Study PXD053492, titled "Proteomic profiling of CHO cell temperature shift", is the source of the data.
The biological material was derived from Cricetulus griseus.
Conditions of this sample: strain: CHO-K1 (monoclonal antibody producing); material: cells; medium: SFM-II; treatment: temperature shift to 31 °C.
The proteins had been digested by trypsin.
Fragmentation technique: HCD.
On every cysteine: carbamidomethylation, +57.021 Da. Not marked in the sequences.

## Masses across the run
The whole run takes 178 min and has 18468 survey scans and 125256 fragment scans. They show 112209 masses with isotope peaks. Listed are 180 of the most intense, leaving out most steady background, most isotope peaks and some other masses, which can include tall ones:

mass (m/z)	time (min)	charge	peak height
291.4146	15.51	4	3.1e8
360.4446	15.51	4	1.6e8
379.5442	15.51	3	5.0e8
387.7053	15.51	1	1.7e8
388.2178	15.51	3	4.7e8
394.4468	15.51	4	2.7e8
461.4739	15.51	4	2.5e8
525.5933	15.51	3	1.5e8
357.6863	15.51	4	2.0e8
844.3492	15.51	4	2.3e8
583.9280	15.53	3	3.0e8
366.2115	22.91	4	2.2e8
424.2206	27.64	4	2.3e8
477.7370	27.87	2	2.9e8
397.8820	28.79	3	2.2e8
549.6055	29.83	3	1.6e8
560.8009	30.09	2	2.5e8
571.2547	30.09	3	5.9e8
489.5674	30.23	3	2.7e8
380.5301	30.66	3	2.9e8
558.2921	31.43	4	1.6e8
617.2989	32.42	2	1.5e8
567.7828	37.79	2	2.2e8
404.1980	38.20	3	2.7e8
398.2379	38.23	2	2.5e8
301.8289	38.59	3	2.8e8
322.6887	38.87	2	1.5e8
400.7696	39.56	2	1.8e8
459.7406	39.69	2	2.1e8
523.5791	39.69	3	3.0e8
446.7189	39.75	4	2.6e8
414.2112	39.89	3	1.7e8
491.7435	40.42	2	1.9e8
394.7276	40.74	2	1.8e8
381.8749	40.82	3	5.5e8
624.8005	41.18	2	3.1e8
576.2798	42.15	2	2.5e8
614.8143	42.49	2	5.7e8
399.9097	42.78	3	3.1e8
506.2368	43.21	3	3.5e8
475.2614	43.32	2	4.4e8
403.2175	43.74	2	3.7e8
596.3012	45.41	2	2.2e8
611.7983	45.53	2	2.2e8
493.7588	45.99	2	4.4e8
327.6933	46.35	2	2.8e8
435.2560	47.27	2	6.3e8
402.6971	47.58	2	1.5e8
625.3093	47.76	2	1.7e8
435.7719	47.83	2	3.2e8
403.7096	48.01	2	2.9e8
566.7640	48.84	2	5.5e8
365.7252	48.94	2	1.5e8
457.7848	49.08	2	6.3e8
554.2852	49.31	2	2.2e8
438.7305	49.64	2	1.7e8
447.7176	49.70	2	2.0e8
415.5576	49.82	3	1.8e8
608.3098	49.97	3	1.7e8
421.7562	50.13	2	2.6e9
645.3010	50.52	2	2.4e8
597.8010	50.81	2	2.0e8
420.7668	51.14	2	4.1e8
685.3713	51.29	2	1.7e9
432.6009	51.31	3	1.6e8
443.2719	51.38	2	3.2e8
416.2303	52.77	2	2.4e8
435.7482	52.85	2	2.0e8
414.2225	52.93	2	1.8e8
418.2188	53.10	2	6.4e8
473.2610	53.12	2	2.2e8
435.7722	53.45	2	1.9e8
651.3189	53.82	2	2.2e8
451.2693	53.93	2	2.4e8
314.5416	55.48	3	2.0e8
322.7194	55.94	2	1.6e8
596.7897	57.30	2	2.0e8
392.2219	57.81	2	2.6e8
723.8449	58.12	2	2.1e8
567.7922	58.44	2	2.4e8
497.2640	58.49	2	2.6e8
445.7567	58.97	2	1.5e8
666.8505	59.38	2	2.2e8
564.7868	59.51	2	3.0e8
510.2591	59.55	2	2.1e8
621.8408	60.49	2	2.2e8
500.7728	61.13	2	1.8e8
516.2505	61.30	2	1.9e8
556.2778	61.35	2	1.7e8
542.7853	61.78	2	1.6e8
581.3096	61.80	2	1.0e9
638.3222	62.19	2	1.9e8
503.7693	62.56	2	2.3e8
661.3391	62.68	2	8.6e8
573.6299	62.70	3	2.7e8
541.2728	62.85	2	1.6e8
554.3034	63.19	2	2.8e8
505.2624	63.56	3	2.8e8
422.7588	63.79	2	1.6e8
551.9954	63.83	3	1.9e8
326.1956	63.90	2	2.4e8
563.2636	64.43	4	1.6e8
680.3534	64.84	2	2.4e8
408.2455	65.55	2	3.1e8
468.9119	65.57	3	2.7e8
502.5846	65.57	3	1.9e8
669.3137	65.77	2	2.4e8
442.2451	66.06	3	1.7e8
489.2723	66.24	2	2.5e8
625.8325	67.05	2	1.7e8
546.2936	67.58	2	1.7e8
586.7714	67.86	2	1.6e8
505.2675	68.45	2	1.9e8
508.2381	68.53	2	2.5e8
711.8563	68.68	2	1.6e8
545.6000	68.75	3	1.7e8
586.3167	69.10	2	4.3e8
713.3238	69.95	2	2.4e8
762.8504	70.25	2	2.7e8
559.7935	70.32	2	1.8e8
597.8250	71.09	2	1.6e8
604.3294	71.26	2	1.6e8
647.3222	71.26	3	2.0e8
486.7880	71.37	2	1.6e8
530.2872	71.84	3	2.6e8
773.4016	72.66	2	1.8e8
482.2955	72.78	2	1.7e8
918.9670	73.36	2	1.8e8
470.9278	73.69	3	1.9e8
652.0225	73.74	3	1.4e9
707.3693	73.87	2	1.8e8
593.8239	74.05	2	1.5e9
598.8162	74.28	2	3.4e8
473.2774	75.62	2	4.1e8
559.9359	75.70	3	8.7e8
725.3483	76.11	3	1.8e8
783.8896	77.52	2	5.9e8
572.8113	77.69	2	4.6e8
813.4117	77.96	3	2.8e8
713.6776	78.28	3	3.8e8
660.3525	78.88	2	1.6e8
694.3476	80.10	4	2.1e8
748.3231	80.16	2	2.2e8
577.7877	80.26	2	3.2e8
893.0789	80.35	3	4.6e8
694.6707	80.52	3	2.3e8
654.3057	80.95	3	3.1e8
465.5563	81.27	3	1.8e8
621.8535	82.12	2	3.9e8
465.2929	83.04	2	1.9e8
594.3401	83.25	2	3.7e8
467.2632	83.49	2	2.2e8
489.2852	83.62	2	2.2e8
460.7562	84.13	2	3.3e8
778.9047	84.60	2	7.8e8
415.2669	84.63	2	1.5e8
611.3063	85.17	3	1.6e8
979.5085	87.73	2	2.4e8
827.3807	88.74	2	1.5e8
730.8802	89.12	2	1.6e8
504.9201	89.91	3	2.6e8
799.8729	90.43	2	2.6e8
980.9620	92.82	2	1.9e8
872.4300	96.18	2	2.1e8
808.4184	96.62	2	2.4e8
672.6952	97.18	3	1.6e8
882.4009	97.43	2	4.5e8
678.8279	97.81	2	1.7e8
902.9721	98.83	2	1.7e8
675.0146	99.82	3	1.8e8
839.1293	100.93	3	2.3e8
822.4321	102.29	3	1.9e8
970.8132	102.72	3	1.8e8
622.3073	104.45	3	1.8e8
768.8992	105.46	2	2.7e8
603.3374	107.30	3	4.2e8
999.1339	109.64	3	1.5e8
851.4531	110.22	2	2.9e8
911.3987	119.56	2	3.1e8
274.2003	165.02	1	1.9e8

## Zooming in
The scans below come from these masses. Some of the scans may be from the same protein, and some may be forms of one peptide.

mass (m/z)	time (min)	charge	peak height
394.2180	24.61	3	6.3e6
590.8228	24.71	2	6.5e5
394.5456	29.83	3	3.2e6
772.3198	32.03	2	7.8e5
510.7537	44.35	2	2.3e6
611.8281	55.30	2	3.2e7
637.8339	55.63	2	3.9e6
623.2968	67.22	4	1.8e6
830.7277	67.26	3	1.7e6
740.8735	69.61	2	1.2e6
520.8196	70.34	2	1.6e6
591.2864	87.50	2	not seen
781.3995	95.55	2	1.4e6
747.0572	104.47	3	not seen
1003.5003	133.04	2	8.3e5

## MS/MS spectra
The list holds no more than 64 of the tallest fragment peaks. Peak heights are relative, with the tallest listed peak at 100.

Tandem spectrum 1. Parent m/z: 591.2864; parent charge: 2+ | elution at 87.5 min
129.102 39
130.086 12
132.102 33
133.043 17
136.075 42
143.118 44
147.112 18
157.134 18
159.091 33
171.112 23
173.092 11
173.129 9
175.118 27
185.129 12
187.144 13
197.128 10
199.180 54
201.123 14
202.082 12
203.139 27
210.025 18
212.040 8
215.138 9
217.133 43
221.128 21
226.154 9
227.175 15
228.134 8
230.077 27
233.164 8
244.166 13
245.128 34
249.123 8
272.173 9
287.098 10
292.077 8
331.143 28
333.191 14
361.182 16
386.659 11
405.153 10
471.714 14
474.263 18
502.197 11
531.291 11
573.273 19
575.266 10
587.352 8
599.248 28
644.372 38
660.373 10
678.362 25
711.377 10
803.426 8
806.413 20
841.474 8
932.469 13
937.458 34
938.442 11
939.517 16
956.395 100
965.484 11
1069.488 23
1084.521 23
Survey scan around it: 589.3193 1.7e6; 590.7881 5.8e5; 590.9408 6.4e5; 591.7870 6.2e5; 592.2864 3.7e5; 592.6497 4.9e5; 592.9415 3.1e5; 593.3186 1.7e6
Sequence: PFMQFIEGGR
Reliability: 85%
Lower-ranked matches: something else - 15%
Protein: Protein transport protein Sec24D isoform X2 (Sec24d, A0A9J7FAJ7)
Interpreted peaks: 175.118: y1+ | 217.133: a2+ | 245.128: b2+ | 531.291: y5+ | 806.413: y7+ | 937.458: y8+ | 1084.521: y9+

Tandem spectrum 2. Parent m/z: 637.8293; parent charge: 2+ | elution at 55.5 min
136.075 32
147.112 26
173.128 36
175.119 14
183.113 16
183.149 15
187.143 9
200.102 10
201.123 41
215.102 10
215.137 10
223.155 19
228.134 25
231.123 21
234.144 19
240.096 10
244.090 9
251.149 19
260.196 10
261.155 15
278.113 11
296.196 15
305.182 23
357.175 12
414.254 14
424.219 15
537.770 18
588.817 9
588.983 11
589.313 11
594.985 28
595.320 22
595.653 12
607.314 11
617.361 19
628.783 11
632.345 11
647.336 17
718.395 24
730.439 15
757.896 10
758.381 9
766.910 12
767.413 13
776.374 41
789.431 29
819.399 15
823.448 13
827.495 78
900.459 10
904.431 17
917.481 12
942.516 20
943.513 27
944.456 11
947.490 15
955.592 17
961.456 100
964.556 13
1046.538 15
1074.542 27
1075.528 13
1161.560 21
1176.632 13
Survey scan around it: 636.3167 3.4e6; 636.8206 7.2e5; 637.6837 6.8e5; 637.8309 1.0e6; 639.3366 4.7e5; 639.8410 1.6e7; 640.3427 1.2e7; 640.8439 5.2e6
Sequence: LSLGQEDNIASK
Reliability: 99%
Lower-ranked matches: none found
Protein: Bromodomain adjacent to zinc finger domain protein 1A (H671_5g14938, A0A061I383)
Interpreted peaks: 147.112: y1+ | 173.128: a2+ | 183.113: b2-H2O+ | 201.123: b2+ | 234.144: y2+ | 296.196: b3-H2O+ | 305.182: y3+ | 537.770: y10++ | 647.336: y6+ | 776.374: y7+ | 904.431: y8+ | 961.456: y9+ | 1074.542: y10+ | 1161.560: y11+
Further peaks fit a co-eluting peptide: KHLEINPDHPIVETLR, charge 3, m/z 637.68; its peaks: 175.119: y1+ | 617.361: y5+ | 730.439: y6+ | 827.495: y7+ | 947.490: b8+ | 964.556: y8+ | 1176.632: y10+

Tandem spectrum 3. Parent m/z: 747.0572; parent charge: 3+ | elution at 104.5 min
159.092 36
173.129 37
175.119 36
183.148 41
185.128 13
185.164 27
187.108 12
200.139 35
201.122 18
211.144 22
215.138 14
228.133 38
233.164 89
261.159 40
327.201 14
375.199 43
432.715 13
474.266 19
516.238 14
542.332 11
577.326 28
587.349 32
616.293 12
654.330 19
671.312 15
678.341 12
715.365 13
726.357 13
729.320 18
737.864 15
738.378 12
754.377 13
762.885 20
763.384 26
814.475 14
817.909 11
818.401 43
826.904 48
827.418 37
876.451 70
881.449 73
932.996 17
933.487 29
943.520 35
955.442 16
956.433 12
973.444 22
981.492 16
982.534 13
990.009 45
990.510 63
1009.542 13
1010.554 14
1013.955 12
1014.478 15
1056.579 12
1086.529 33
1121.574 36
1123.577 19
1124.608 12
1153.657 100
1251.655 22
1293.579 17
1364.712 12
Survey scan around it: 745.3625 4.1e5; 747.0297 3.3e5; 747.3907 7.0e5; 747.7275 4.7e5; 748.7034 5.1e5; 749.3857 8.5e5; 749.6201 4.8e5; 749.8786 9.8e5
Sequence: SKGDQPLCSIPIENILAVER
Reliability: 90%
Lower-ranked matches: none found
Protein: Ras GTPase-activating protein 3 (Rasa3, A0A9J7KE13)
Interpreted peaks: 175.119: y1+ | 474.266: y4+ | 516.238: b5+ | 577.326: y10++ | 587.349: y5+ | 814.475: y7+ | 817.909: b15-H2O++ | 818.401: b15-NH3++ | 826.904: b15++ | 943.520: y8+ | 955.442: b9-H2O+ | 973.444: b9+ | 1086.529: b10+ | 1153.657: y10+

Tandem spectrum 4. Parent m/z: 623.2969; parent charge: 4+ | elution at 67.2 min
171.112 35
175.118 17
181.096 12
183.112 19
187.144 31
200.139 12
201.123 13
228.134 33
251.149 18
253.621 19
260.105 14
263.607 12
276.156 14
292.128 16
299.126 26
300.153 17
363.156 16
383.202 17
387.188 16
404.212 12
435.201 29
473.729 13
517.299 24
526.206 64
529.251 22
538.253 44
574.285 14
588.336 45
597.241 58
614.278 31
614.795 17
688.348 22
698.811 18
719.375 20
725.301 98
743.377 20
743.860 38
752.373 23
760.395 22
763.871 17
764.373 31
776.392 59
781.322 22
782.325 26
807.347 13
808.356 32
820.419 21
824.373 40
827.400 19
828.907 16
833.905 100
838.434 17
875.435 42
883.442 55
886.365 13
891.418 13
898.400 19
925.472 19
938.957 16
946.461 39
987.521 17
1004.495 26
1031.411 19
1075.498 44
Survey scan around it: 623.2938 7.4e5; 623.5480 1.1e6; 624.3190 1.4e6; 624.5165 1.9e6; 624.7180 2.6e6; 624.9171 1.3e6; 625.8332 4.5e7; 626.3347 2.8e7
Sequence: HIDCAQVYQNEKEVGMALQEK
Reliability: 99%
Lower-ranked matches: none found
Protein: aldose reductase (Akr1b1, G3HH30)
Interpreted peaks: 200.139: int QV-CO | 228.134: int QV | 251.149: b2+ | 260.105: int GMA | 263.607: b4++ | 276.156: y2+ | 292.128: int YQ | 299.126: b5++ | 363.156: b6++ | 387.188: y3-NH3+ | 404.212: y3+ | 517.299: y4+ | 526.206: b4+ | 588.336: y5+ | 597.241: b5+ | 688.348: y12++ | 719.375: y6+ | 725.301: b6+ | 743.377: y13-H2O++ | 743.860: y13-NH3++ | 752.373: y13++ | 776.392: y7+ | 807.347: b7-NH3+ | 808.356: b13++ | 824.373: b7+ | 833.905: y14++ | 883.442: y15++ | 938.957: y16-NH3++ | 1004.495: y9+

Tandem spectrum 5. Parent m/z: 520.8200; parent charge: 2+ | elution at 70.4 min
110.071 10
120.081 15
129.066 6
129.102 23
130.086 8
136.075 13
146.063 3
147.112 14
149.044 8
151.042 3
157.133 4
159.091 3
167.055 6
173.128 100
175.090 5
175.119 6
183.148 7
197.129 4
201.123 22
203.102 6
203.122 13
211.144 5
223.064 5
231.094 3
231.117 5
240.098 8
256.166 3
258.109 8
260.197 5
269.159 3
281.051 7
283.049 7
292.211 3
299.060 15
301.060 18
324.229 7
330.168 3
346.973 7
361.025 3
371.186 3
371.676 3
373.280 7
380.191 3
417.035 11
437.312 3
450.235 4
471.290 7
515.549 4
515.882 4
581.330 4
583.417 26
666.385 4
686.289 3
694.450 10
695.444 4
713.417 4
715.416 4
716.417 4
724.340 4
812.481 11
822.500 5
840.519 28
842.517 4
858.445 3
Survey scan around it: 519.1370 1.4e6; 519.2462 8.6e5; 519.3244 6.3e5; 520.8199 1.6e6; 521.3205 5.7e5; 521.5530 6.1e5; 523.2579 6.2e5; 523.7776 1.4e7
Sequence: SIEQPILLK
Reliability: 99%
Lower-ranked matches: none found
Protein: Ras GTPase-activating protein 3 (Rasa3, A0A9J7KE13)
Interpreted peaks: 129.102: y1-H2O+ | 130.086: y1-NH3+ | 147.112: y1+ | 173.128: a2+ | 183.148: int PI-CO | 201.123: b2+ | 211.144: int PI | 240.098: int EQ-H2O | 258.109: int EQ | 260.197: y2+ | 292.211: y5++ | 324.229: int PIL | 330.168: b3+ | 373.280: y3+ | 437.312: int PILL | 583.417: y5+ | 694.450: y6-NH3+ | 822.500: y7-H2O+ | 840.519: y7+

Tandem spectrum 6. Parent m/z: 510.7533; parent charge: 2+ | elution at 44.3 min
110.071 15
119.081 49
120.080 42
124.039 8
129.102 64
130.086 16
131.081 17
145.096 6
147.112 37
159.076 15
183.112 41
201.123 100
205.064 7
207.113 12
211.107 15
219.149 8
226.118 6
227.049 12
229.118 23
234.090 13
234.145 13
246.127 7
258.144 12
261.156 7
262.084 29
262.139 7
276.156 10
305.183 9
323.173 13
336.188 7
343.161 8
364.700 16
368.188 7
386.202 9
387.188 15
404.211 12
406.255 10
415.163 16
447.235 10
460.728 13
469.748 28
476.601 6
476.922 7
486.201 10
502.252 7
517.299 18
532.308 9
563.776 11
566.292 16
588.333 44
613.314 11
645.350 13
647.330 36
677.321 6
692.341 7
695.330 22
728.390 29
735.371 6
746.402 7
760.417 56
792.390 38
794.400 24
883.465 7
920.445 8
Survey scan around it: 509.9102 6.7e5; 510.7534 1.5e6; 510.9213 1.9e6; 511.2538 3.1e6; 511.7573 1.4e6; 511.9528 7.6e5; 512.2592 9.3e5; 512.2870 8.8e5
Against scan 4, this peptide measures about 1469.67 Da lighter. Shared peaks include scan 4's y2+, y3+, y4+ and y5+.
Sequence: EVGM[+15.9949]ALQEK
Reliability: 99%
Lower-ranked matches: none found
Protein: aldose reductase (Akr1b1, G3HH30)
Interpreted peaks: 129.102: y1-H2O+ | 130.086: y1-NH3+ | 147.112: y1+ | 201.123: a2+ | 211.107: b2-H2O+ | 229.118: b2+ | 258.144: a3+ | 276.156: y2+ | 336.188: y6-CH4SO++ | 368.188: y6++ | 386.202: y3-H2O+ | 387.188: y3-NH3+ | 404.211: y3+ | 415.163: b4-H2O+ | 486.201: b5-H2O+ | 517.299: y4+ | 588.333: y5+ | 728.390: y7-CH4SO+ | 735.371: y6+ | 792.390: y7+
Further peaks fit a co-eluting peptide: TCLDNLASK, charge 2, m/z 511.25; its peaks: 234.145: y2+ | 262.084: b2+ | 305.183: y3+ | 532.308: y5+ | 647.330: y6+ | 760.417: y7+ | 920.445: y8+

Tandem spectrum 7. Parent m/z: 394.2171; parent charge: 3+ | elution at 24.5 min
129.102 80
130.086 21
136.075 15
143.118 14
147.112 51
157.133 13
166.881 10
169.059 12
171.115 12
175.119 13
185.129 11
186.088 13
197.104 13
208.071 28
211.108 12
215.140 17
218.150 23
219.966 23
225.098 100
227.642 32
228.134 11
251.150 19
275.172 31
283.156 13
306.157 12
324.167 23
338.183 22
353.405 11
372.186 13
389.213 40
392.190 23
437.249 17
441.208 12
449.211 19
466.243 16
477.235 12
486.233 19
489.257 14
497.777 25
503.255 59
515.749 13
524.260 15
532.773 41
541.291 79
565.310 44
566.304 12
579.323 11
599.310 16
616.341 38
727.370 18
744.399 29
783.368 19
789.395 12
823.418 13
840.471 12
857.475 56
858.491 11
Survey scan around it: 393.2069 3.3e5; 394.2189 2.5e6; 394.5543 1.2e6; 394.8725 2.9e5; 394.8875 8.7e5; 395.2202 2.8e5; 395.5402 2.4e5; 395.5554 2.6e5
Sequence: VSHLQLNNGAK
Reliability: 99%
Lower-ranked matches: none found
Protein: aldose reductase (Akr1b1, G3HH30)
Interpreted peaks: 129.102: y1-H2O+ | 130.086: y1-NH3+ | 147.112: y1+ | 197.104: int SH-CO | 218.150: y2+ | 225.098: int SH | 228.134: int LN | 251.150: int HL | 275.172: y3+ | 283.156: b5++ | 306.157: b3-H2O+ | 324.167: b3+ | 338.183: int SHL | 372.186: y4-NH3+ | 389.213: y4+ | 437.249: b4+ | 466.243: int SHLQ | 486.233: y5-NH3+ | 489.257: y9-NH3++ | 497.777: y9++ | 503.255: y5+ | 532.773: y10-NH3++ | 541.291: y10++ | 565.310: b5+ | 599.310: y6-NH3+ | 616.341: y6+ | 727.370: y7-NH3+ | 744.399: y7+ | 840.471: y8-NH3+ | 857.475: y8+

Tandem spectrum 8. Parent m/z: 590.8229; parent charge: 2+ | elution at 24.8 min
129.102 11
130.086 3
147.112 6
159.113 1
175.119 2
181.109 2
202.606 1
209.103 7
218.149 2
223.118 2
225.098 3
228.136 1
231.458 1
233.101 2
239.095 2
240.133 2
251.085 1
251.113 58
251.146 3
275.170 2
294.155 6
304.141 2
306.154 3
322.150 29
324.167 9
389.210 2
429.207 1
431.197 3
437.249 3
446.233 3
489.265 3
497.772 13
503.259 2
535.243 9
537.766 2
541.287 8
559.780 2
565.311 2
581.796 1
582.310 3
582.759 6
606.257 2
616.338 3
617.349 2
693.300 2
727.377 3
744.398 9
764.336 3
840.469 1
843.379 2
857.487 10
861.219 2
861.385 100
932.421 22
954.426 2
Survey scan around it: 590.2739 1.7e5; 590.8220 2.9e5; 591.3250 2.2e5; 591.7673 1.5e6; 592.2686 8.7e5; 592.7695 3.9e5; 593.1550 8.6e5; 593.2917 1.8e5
The same neutral mass as scan 7, at another charge and at about the same time. Recurring here: that scan's y3+, y4+, y5+, y6+, y7+, y8+, y9++ and y10++.
Sequence: VSHLQLNNGAK
Reliability: 99%
Lower-ranked matches: none found
Protein: aldose reductase (Akr1b1, G3HH30)
Interpreted peaks: 129.102: y1-H2O+ | 130.086: y1-NH3+ | 147.112: y1+ | 159.113: a2+ | 218.149: y2+ | 275.170: y3+ | 306.154: b3-H2O+ | 324.167: b3+ | 389.210: y4+ | 437.249: b4+ | 489.265: y9-NH3++ | 497.772: y9++ | 503.259: y5+ | 541.287: y10++ | 565.311: b5+ | 582.310: p-NH3++ | 616.338: y6+ | 727.377: y7-NH3+ | 744.398: y7+ | 857.487: y8+

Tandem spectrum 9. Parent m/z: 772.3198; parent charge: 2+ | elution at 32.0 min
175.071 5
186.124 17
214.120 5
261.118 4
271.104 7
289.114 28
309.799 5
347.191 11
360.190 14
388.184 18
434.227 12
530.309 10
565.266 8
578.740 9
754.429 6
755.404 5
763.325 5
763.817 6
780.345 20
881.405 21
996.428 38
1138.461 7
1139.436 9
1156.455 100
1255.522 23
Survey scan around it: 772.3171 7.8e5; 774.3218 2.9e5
Sequence: SSNVCDTSQMSAEK
Reliability: 99%
Lower-ranked matches: none found
Protein: Bromodomain adjacent to zinc finger domain protein 1A (H671_5g14938, A0A061I383)
Interpreted peaks: 175.071: b2+ | 186.124: int NV-CO | 214.120: int NV | 261.118: a3+ | 271.104: b3-H2O+ | 289.114: b3+ | 347.191: y3+ | 360.190: a4+ | 388.184: b4+ | 434.227: y4+ | 565.266: y5+ | 578.740: y10++ | 763.325: p-H2O++ | 763.817: p-NH3++ | 780.345: y7+ | 881.405: y8+ | 996.428: y9+ | 1138.461: y10-H2O+ | 1139.436: y10-NH3+ | 1156.455: y10+ | 1255.522: y11+

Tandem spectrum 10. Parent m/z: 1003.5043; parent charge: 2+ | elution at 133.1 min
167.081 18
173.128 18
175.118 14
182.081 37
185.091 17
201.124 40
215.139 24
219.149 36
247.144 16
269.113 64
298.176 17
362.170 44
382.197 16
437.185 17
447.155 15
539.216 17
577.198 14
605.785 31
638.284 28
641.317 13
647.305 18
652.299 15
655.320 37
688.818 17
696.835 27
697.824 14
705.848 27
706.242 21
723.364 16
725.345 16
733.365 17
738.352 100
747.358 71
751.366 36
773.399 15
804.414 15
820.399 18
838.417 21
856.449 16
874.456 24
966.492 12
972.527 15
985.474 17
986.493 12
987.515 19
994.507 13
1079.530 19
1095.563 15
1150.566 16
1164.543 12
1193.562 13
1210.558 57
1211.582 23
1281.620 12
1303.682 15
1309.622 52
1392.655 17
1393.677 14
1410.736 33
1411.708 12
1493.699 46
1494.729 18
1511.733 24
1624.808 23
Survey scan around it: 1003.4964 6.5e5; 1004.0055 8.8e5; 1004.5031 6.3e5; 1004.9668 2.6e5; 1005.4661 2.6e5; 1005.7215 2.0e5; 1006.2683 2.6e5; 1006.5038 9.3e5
Sequence: VFDFELSKEDVTTLLSY
Reliability: 99%
Lower-ranked matches: none found
Protein: aldose reductase (Akr1b1, G3HH30)
Interpreted peaks: 173.128: int LS-CO | 182.081: y1+ | 201.124: int LS | 215.139: int TL | 219.149: a2+ | 247.144: b2+ | 269.113: y2+ | 362.170: b3+ | 382.197: y3+ | 539.216: int FDFE | 605.785: b10++ | 638.284: b5+ | 655.320: b11++ | 696.835: b12-H2O++ | 705.848: b12++ | 747.358: b13-H2O++ | 751.366: b6+ | 966.492: b8+ | 994.507: p-H2O++ | 1210.558: b10+ | 1309.622: b11+ | 1392.655: b12-H2O+ | 1511.733: b13+ | 1624.808: b14+

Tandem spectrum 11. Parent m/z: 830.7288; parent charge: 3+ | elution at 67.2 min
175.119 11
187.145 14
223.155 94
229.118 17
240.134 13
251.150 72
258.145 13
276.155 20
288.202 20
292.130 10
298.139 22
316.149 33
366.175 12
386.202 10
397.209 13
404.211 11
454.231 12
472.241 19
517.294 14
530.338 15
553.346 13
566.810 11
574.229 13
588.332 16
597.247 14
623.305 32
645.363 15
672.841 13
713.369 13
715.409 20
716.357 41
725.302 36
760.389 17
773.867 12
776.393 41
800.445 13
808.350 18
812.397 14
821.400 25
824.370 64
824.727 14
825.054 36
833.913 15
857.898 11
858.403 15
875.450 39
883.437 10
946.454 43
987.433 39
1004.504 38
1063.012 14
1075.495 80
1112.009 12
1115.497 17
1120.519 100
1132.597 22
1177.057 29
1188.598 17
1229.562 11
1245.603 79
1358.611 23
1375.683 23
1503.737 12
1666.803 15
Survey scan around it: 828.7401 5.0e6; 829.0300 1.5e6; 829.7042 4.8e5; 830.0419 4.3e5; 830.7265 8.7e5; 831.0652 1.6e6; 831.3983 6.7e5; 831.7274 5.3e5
Same neutral mass as scan 4, at another charge and at about the same time. The peaks in common include that scan's y2+, y3+, y4+, y5+, y7+, y9+, y14++ and y15++.
Sequence: HIDCAQVYQNEKEVGMALQEK
Reliability: 99%
Lower-ranked matches: none found
Protein: aldose reductase (Akr1b1, G3HH30)
Interpreted peaks: 223.155: a2+ | 229.118: int ID | 251.150: b2+ | 258.145: y2-H2O+ | 276.155: y2+ | 292.130: int YQ | 366.175: b3+ | 386.202: y3-H2O+ | 404.211: y3+ | 517.294: y4+ | 566.810: y10++ | 588.332: y5+ | 597.247: b5+ | 725.302: b6+ | 776.393: y7+ | 808.350: b13++ | 824.370: b7+ | 824.727: p-H2O+++ | 825.054: p-NH3+++ | 833.913: y14++ | 857.898: b14++ | 858.403: b14++ iso1 | 875.450: y8+ | 883.437: y15++ | 987.433: b8+ | 1004.504: y9+ | 1063.012: y18++ | 1112.009: y19-NH3++ | 1115.497: b9+ | 1120.519: y19++ | 1132.597: y10+ | 1177.057: y20++ | 1375.683: y12+ | 1503.737: y13+ | 1666.803: y14+

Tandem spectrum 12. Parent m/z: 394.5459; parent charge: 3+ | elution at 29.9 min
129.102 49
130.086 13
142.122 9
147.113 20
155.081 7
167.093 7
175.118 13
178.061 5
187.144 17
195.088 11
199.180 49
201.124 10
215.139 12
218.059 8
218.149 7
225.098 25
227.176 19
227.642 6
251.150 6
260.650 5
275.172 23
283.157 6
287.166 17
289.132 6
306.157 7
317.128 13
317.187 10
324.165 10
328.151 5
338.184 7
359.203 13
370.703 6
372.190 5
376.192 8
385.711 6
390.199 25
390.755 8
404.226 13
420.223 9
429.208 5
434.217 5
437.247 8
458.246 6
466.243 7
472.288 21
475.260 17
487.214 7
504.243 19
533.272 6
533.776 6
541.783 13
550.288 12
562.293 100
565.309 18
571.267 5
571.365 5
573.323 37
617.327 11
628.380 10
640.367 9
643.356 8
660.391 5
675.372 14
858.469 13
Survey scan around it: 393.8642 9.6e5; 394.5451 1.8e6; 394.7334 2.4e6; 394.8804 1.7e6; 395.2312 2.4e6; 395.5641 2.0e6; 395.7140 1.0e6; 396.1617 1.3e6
Against scan 8, the neutral mass is about 0.98 Da heavier. The peaks in common include scan 8's b3+, b4+, b5+, y1+, y2+ and y3+. Shifted by that mass, divided by the ion's charge: that scan's y4+ to 390.199, y5+ to 504.243, y6+ to 617.327, y8+ to 858.469, y10++ to 541.783.
Sequence: VSHLQLNN[+0.9840]GAK
Reliability: 98%
Lower-ranked matches: none found
Protein: aldose reductase (Akr1b1, G3HH30)
Interpreted peaks: 129.102: y1-H2O+ | 130.086: y1-NH3+ | 147.113: y1+ | 201.124: y2-NH3+ | 218.149: y2+ | 275.172: y3+ | 283.157: b5++ | 306.157: b3-H2O+ | 324.165: b3+ | 338.184: int SHL | 372.190: y4-H2O+ | 390.199: y4+ | 437.247: b4+ | 466.243: int SHLQ | 487.214: y5-NH3+ | 504.243: y5+ | 533.272: y10-NH3++ | 533.776: y10-NH3++ iso1 | 541.783: y10++ | 565.309: b5+ | 617.327: y6+ | 660.391: b6-H2O+ | 858.469: y8+

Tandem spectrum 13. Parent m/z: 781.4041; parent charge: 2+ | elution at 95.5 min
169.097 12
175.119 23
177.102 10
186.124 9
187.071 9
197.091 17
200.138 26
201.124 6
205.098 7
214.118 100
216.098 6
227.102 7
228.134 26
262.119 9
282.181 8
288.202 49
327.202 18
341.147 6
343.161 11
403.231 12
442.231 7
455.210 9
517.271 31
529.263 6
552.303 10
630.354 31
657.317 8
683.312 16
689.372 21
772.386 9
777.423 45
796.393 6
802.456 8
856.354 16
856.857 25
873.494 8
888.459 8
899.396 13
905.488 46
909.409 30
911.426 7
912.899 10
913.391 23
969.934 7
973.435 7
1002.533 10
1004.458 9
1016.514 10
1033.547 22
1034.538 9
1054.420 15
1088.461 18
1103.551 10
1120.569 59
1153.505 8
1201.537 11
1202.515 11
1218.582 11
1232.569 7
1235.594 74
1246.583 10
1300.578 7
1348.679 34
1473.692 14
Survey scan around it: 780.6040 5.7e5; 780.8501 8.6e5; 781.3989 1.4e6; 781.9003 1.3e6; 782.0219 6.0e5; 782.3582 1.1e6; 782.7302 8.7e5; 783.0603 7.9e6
Sequence: VNLDSQQFLNDLR
Reliability: 90%
Lower-ranked matches: none found
Protein: Protein transport protein Sec24D isoform X2 (Sec24d, A0A9J7FAJ7)
Interpreted peaks: 175.119: y1+ | 186.124: a2+ | 197.091: b2-NH3+ | 200.138: int NL-CO | 214.118: b2+ | 216.098: int SQ | 228.134: int NL | 288.202: y2+ | 327.202: b3+ | 343.161: int NLD | 403.231: y3+ | 442.231: b4+ | 517.271: y4+ | 529.263: b5+ | 630.354: y5+ | 657.317: b6+ | 772.386: p-H2O++ | 777.423: y6+ | 888.459: y7-NH3+ | 905.488: y7+ | 1016.514: y8-NH3+ | 1033.547: y8+ | 1103.551: y9-NH3+ | 1120.569: y9+ | 1218.582: y10-NH3+ | 1235.594: y10+ | 1348.679: y11+

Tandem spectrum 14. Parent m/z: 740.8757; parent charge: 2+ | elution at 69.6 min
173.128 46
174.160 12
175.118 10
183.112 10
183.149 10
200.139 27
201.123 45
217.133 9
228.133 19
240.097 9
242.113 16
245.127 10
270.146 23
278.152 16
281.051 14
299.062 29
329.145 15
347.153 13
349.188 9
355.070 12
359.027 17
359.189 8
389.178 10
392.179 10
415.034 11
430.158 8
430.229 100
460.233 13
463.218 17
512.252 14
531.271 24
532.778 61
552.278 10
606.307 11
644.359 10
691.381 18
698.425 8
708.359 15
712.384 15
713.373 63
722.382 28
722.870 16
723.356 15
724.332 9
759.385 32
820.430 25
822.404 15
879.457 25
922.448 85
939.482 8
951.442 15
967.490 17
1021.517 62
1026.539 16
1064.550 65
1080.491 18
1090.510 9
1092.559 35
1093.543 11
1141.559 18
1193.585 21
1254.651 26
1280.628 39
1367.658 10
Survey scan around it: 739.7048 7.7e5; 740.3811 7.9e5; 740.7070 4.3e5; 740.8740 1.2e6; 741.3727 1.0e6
Sequence: LSSTAVYDLTPGEK
Reliability: 99%
Lower-ranked matches: none found
Protein: Bromodomain adjacent to zinc finger domain protein 1A (H671_5g14938, A0A061I383)
Interpreted peaks: 173.128: a2+ | 183.112: b2-H2O+ | 201.123: b2+ | 270.146: b3-H2O+ | 347.153: int SSTA | 359.189: int STAV | 392.179: int YDL | 430.229: y4+ | 460.233: b5+ | 531.271: y5+ | 644.359: y6+ | 722.382: b7+ | 759.385: y7+ | 922.448: y8+ | 1021.517: y9+ | 1092.559: y10+ | 1193.585: y11+ | 1280.628: y12+ | 1367.658: y13+

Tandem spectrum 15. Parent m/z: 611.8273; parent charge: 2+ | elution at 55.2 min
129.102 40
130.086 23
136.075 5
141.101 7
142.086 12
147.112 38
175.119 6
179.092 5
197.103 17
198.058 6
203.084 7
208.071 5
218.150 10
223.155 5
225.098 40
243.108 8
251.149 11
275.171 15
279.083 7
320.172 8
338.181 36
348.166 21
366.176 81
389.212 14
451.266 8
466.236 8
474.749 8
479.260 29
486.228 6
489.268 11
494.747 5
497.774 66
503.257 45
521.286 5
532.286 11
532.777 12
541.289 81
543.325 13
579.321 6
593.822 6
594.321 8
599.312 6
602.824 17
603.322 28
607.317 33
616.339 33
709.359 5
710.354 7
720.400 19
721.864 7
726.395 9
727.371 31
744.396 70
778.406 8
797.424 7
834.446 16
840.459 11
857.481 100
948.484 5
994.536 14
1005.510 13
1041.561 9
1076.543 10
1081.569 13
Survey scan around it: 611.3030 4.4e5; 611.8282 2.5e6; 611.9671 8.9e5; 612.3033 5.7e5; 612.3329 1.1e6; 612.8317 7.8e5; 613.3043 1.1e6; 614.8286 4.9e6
Against scan 8, this peptide measures about 42.01 Da heavier. Shared peaks include scan 8's y3+, y4+, y5+, y6+, y7+, y8+, y9++ and y10++. Moved by the same mass: scan 8's b3+ to 366.176, b4+ to 479.260, b5+ to 607.317.
Sequence: [+42.0106]-VSHLQLNNGAK
Reliability: 99%
Lower-ranked matches: none found
Protein: aldose reductase (Akr1b1, G3HH30)
Interpreted peaks: 129.102: y1-H2O+ | 130.086: y1-NH3+ | 142.086: b1+ | 147.112: y1+ | 197.103: int SH-CO | 218.150: y2+ | 223.155: int HL-CO | 225.098: int SH | 243.108: int NGA | 251.149: int HL | 275.171: y3+ | 338.181: a3+ | 348.166: b3-H2O+ | 366.176: b3+ | 389.212: y4+ | 451.266: a4+ | 466.236: b8-NH3++ | 474.749: b8++ | 479.260: b4+ | 486.228: y5-NH3+ | 494.747: b9-NH3++ | 497.774: y9++ | 503.257: y5+ | 532.286: y10-H2O++ | 532.777: y10-NH3++ | 541.289: y10++ | 579.321: a5+ | 599.312: y6-NH3+ | 602.824: p-H2O++ | 603.322: p-NH3++ | 607.317: b5+ | 616.339: y6+ | 720.400: b6+ | 727.371: y7-NH3+ | 744.396: y7+ | 834.446: b7+ | 840.459: y8-NH3+ | 857.481: y8+ | 948.484: b8+ | 994.536: y9+ | 1005.510: b9+ | 1076.543: b10+ | 1081.569: y10+

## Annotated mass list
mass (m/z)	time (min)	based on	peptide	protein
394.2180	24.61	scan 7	VSHLQLNNGAK	Akr1b1
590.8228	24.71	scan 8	VSHLQLNNGAK	Akr1b1
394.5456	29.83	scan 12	VSHLQLNN[+0.9840]GAK	Akr1b1
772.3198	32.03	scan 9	SSNVCDTSQMSAEK	Bromodomain adjacent to zinc finger domain protein 1A (A0A061I383)
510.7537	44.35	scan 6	EVGM[+15.9949]ALQEK	Akr1b1
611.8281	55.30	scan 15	[+42.0106]-VSHLQLNNGAK	Akr1b1
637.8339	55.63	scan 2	LSLGQEDNIASK	Bromodomain adjacent to zinc finger domain protein 1A (A0A061I383)
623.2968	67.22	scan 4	HIDCAQVYQNEKEVGMALQEK	Akr1b1
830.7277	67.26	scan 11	HIDCAQVYQNEKEVGMALQEK	Akr1b1
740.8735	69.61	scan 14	LSSTAVYDLTPGEK	Bromodomain adjacent to zinc finger domain protein 1A (A0A061I383)
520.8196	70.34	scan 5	SIEQPILLK	Rasa3
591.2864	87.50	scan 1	PFMQFIEGGR	Sec24d
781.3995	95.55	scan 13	VNLDSQQFLNDLR	Sec24d
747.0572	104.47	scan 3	SKGDQPLCSIPIENILAVER	Rasa3
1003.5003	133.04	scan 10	VFDFELSKEDVTTLLSY	Akr1b1

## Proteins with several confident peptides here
- Scans 1 and 13: 2 peptides of Protein transport protein Sec24D isoform X2 (Sec24d, A0A9J7FAJ7). These scans cover residues 358-367 and 652-664 of its 1018 residues.
- Scans 2, 9 and 14: 3 peptides of Bromodomain adjacent to zinc finger domain protein 1A (H671_5g14938, A0A061I383). These scans cover residues 588-599, 918-931 and 1277-1290 of its 2044 residues.
- Scans 3 and 5: 2 peptides of Ras GTPase-activating protein 3 (Rasa3, A0A9J7KE13). These scans cover residues 586-594 and 630-649 of its 849 residues.
- Scans 4, 6, 7, 8, 10, 11, 12 and 15: 4 peptides of aldose reductase (Akr1b1, G3HH30). These scans cover residues 2-12, 42-62 and 276-292 of its 316 residues.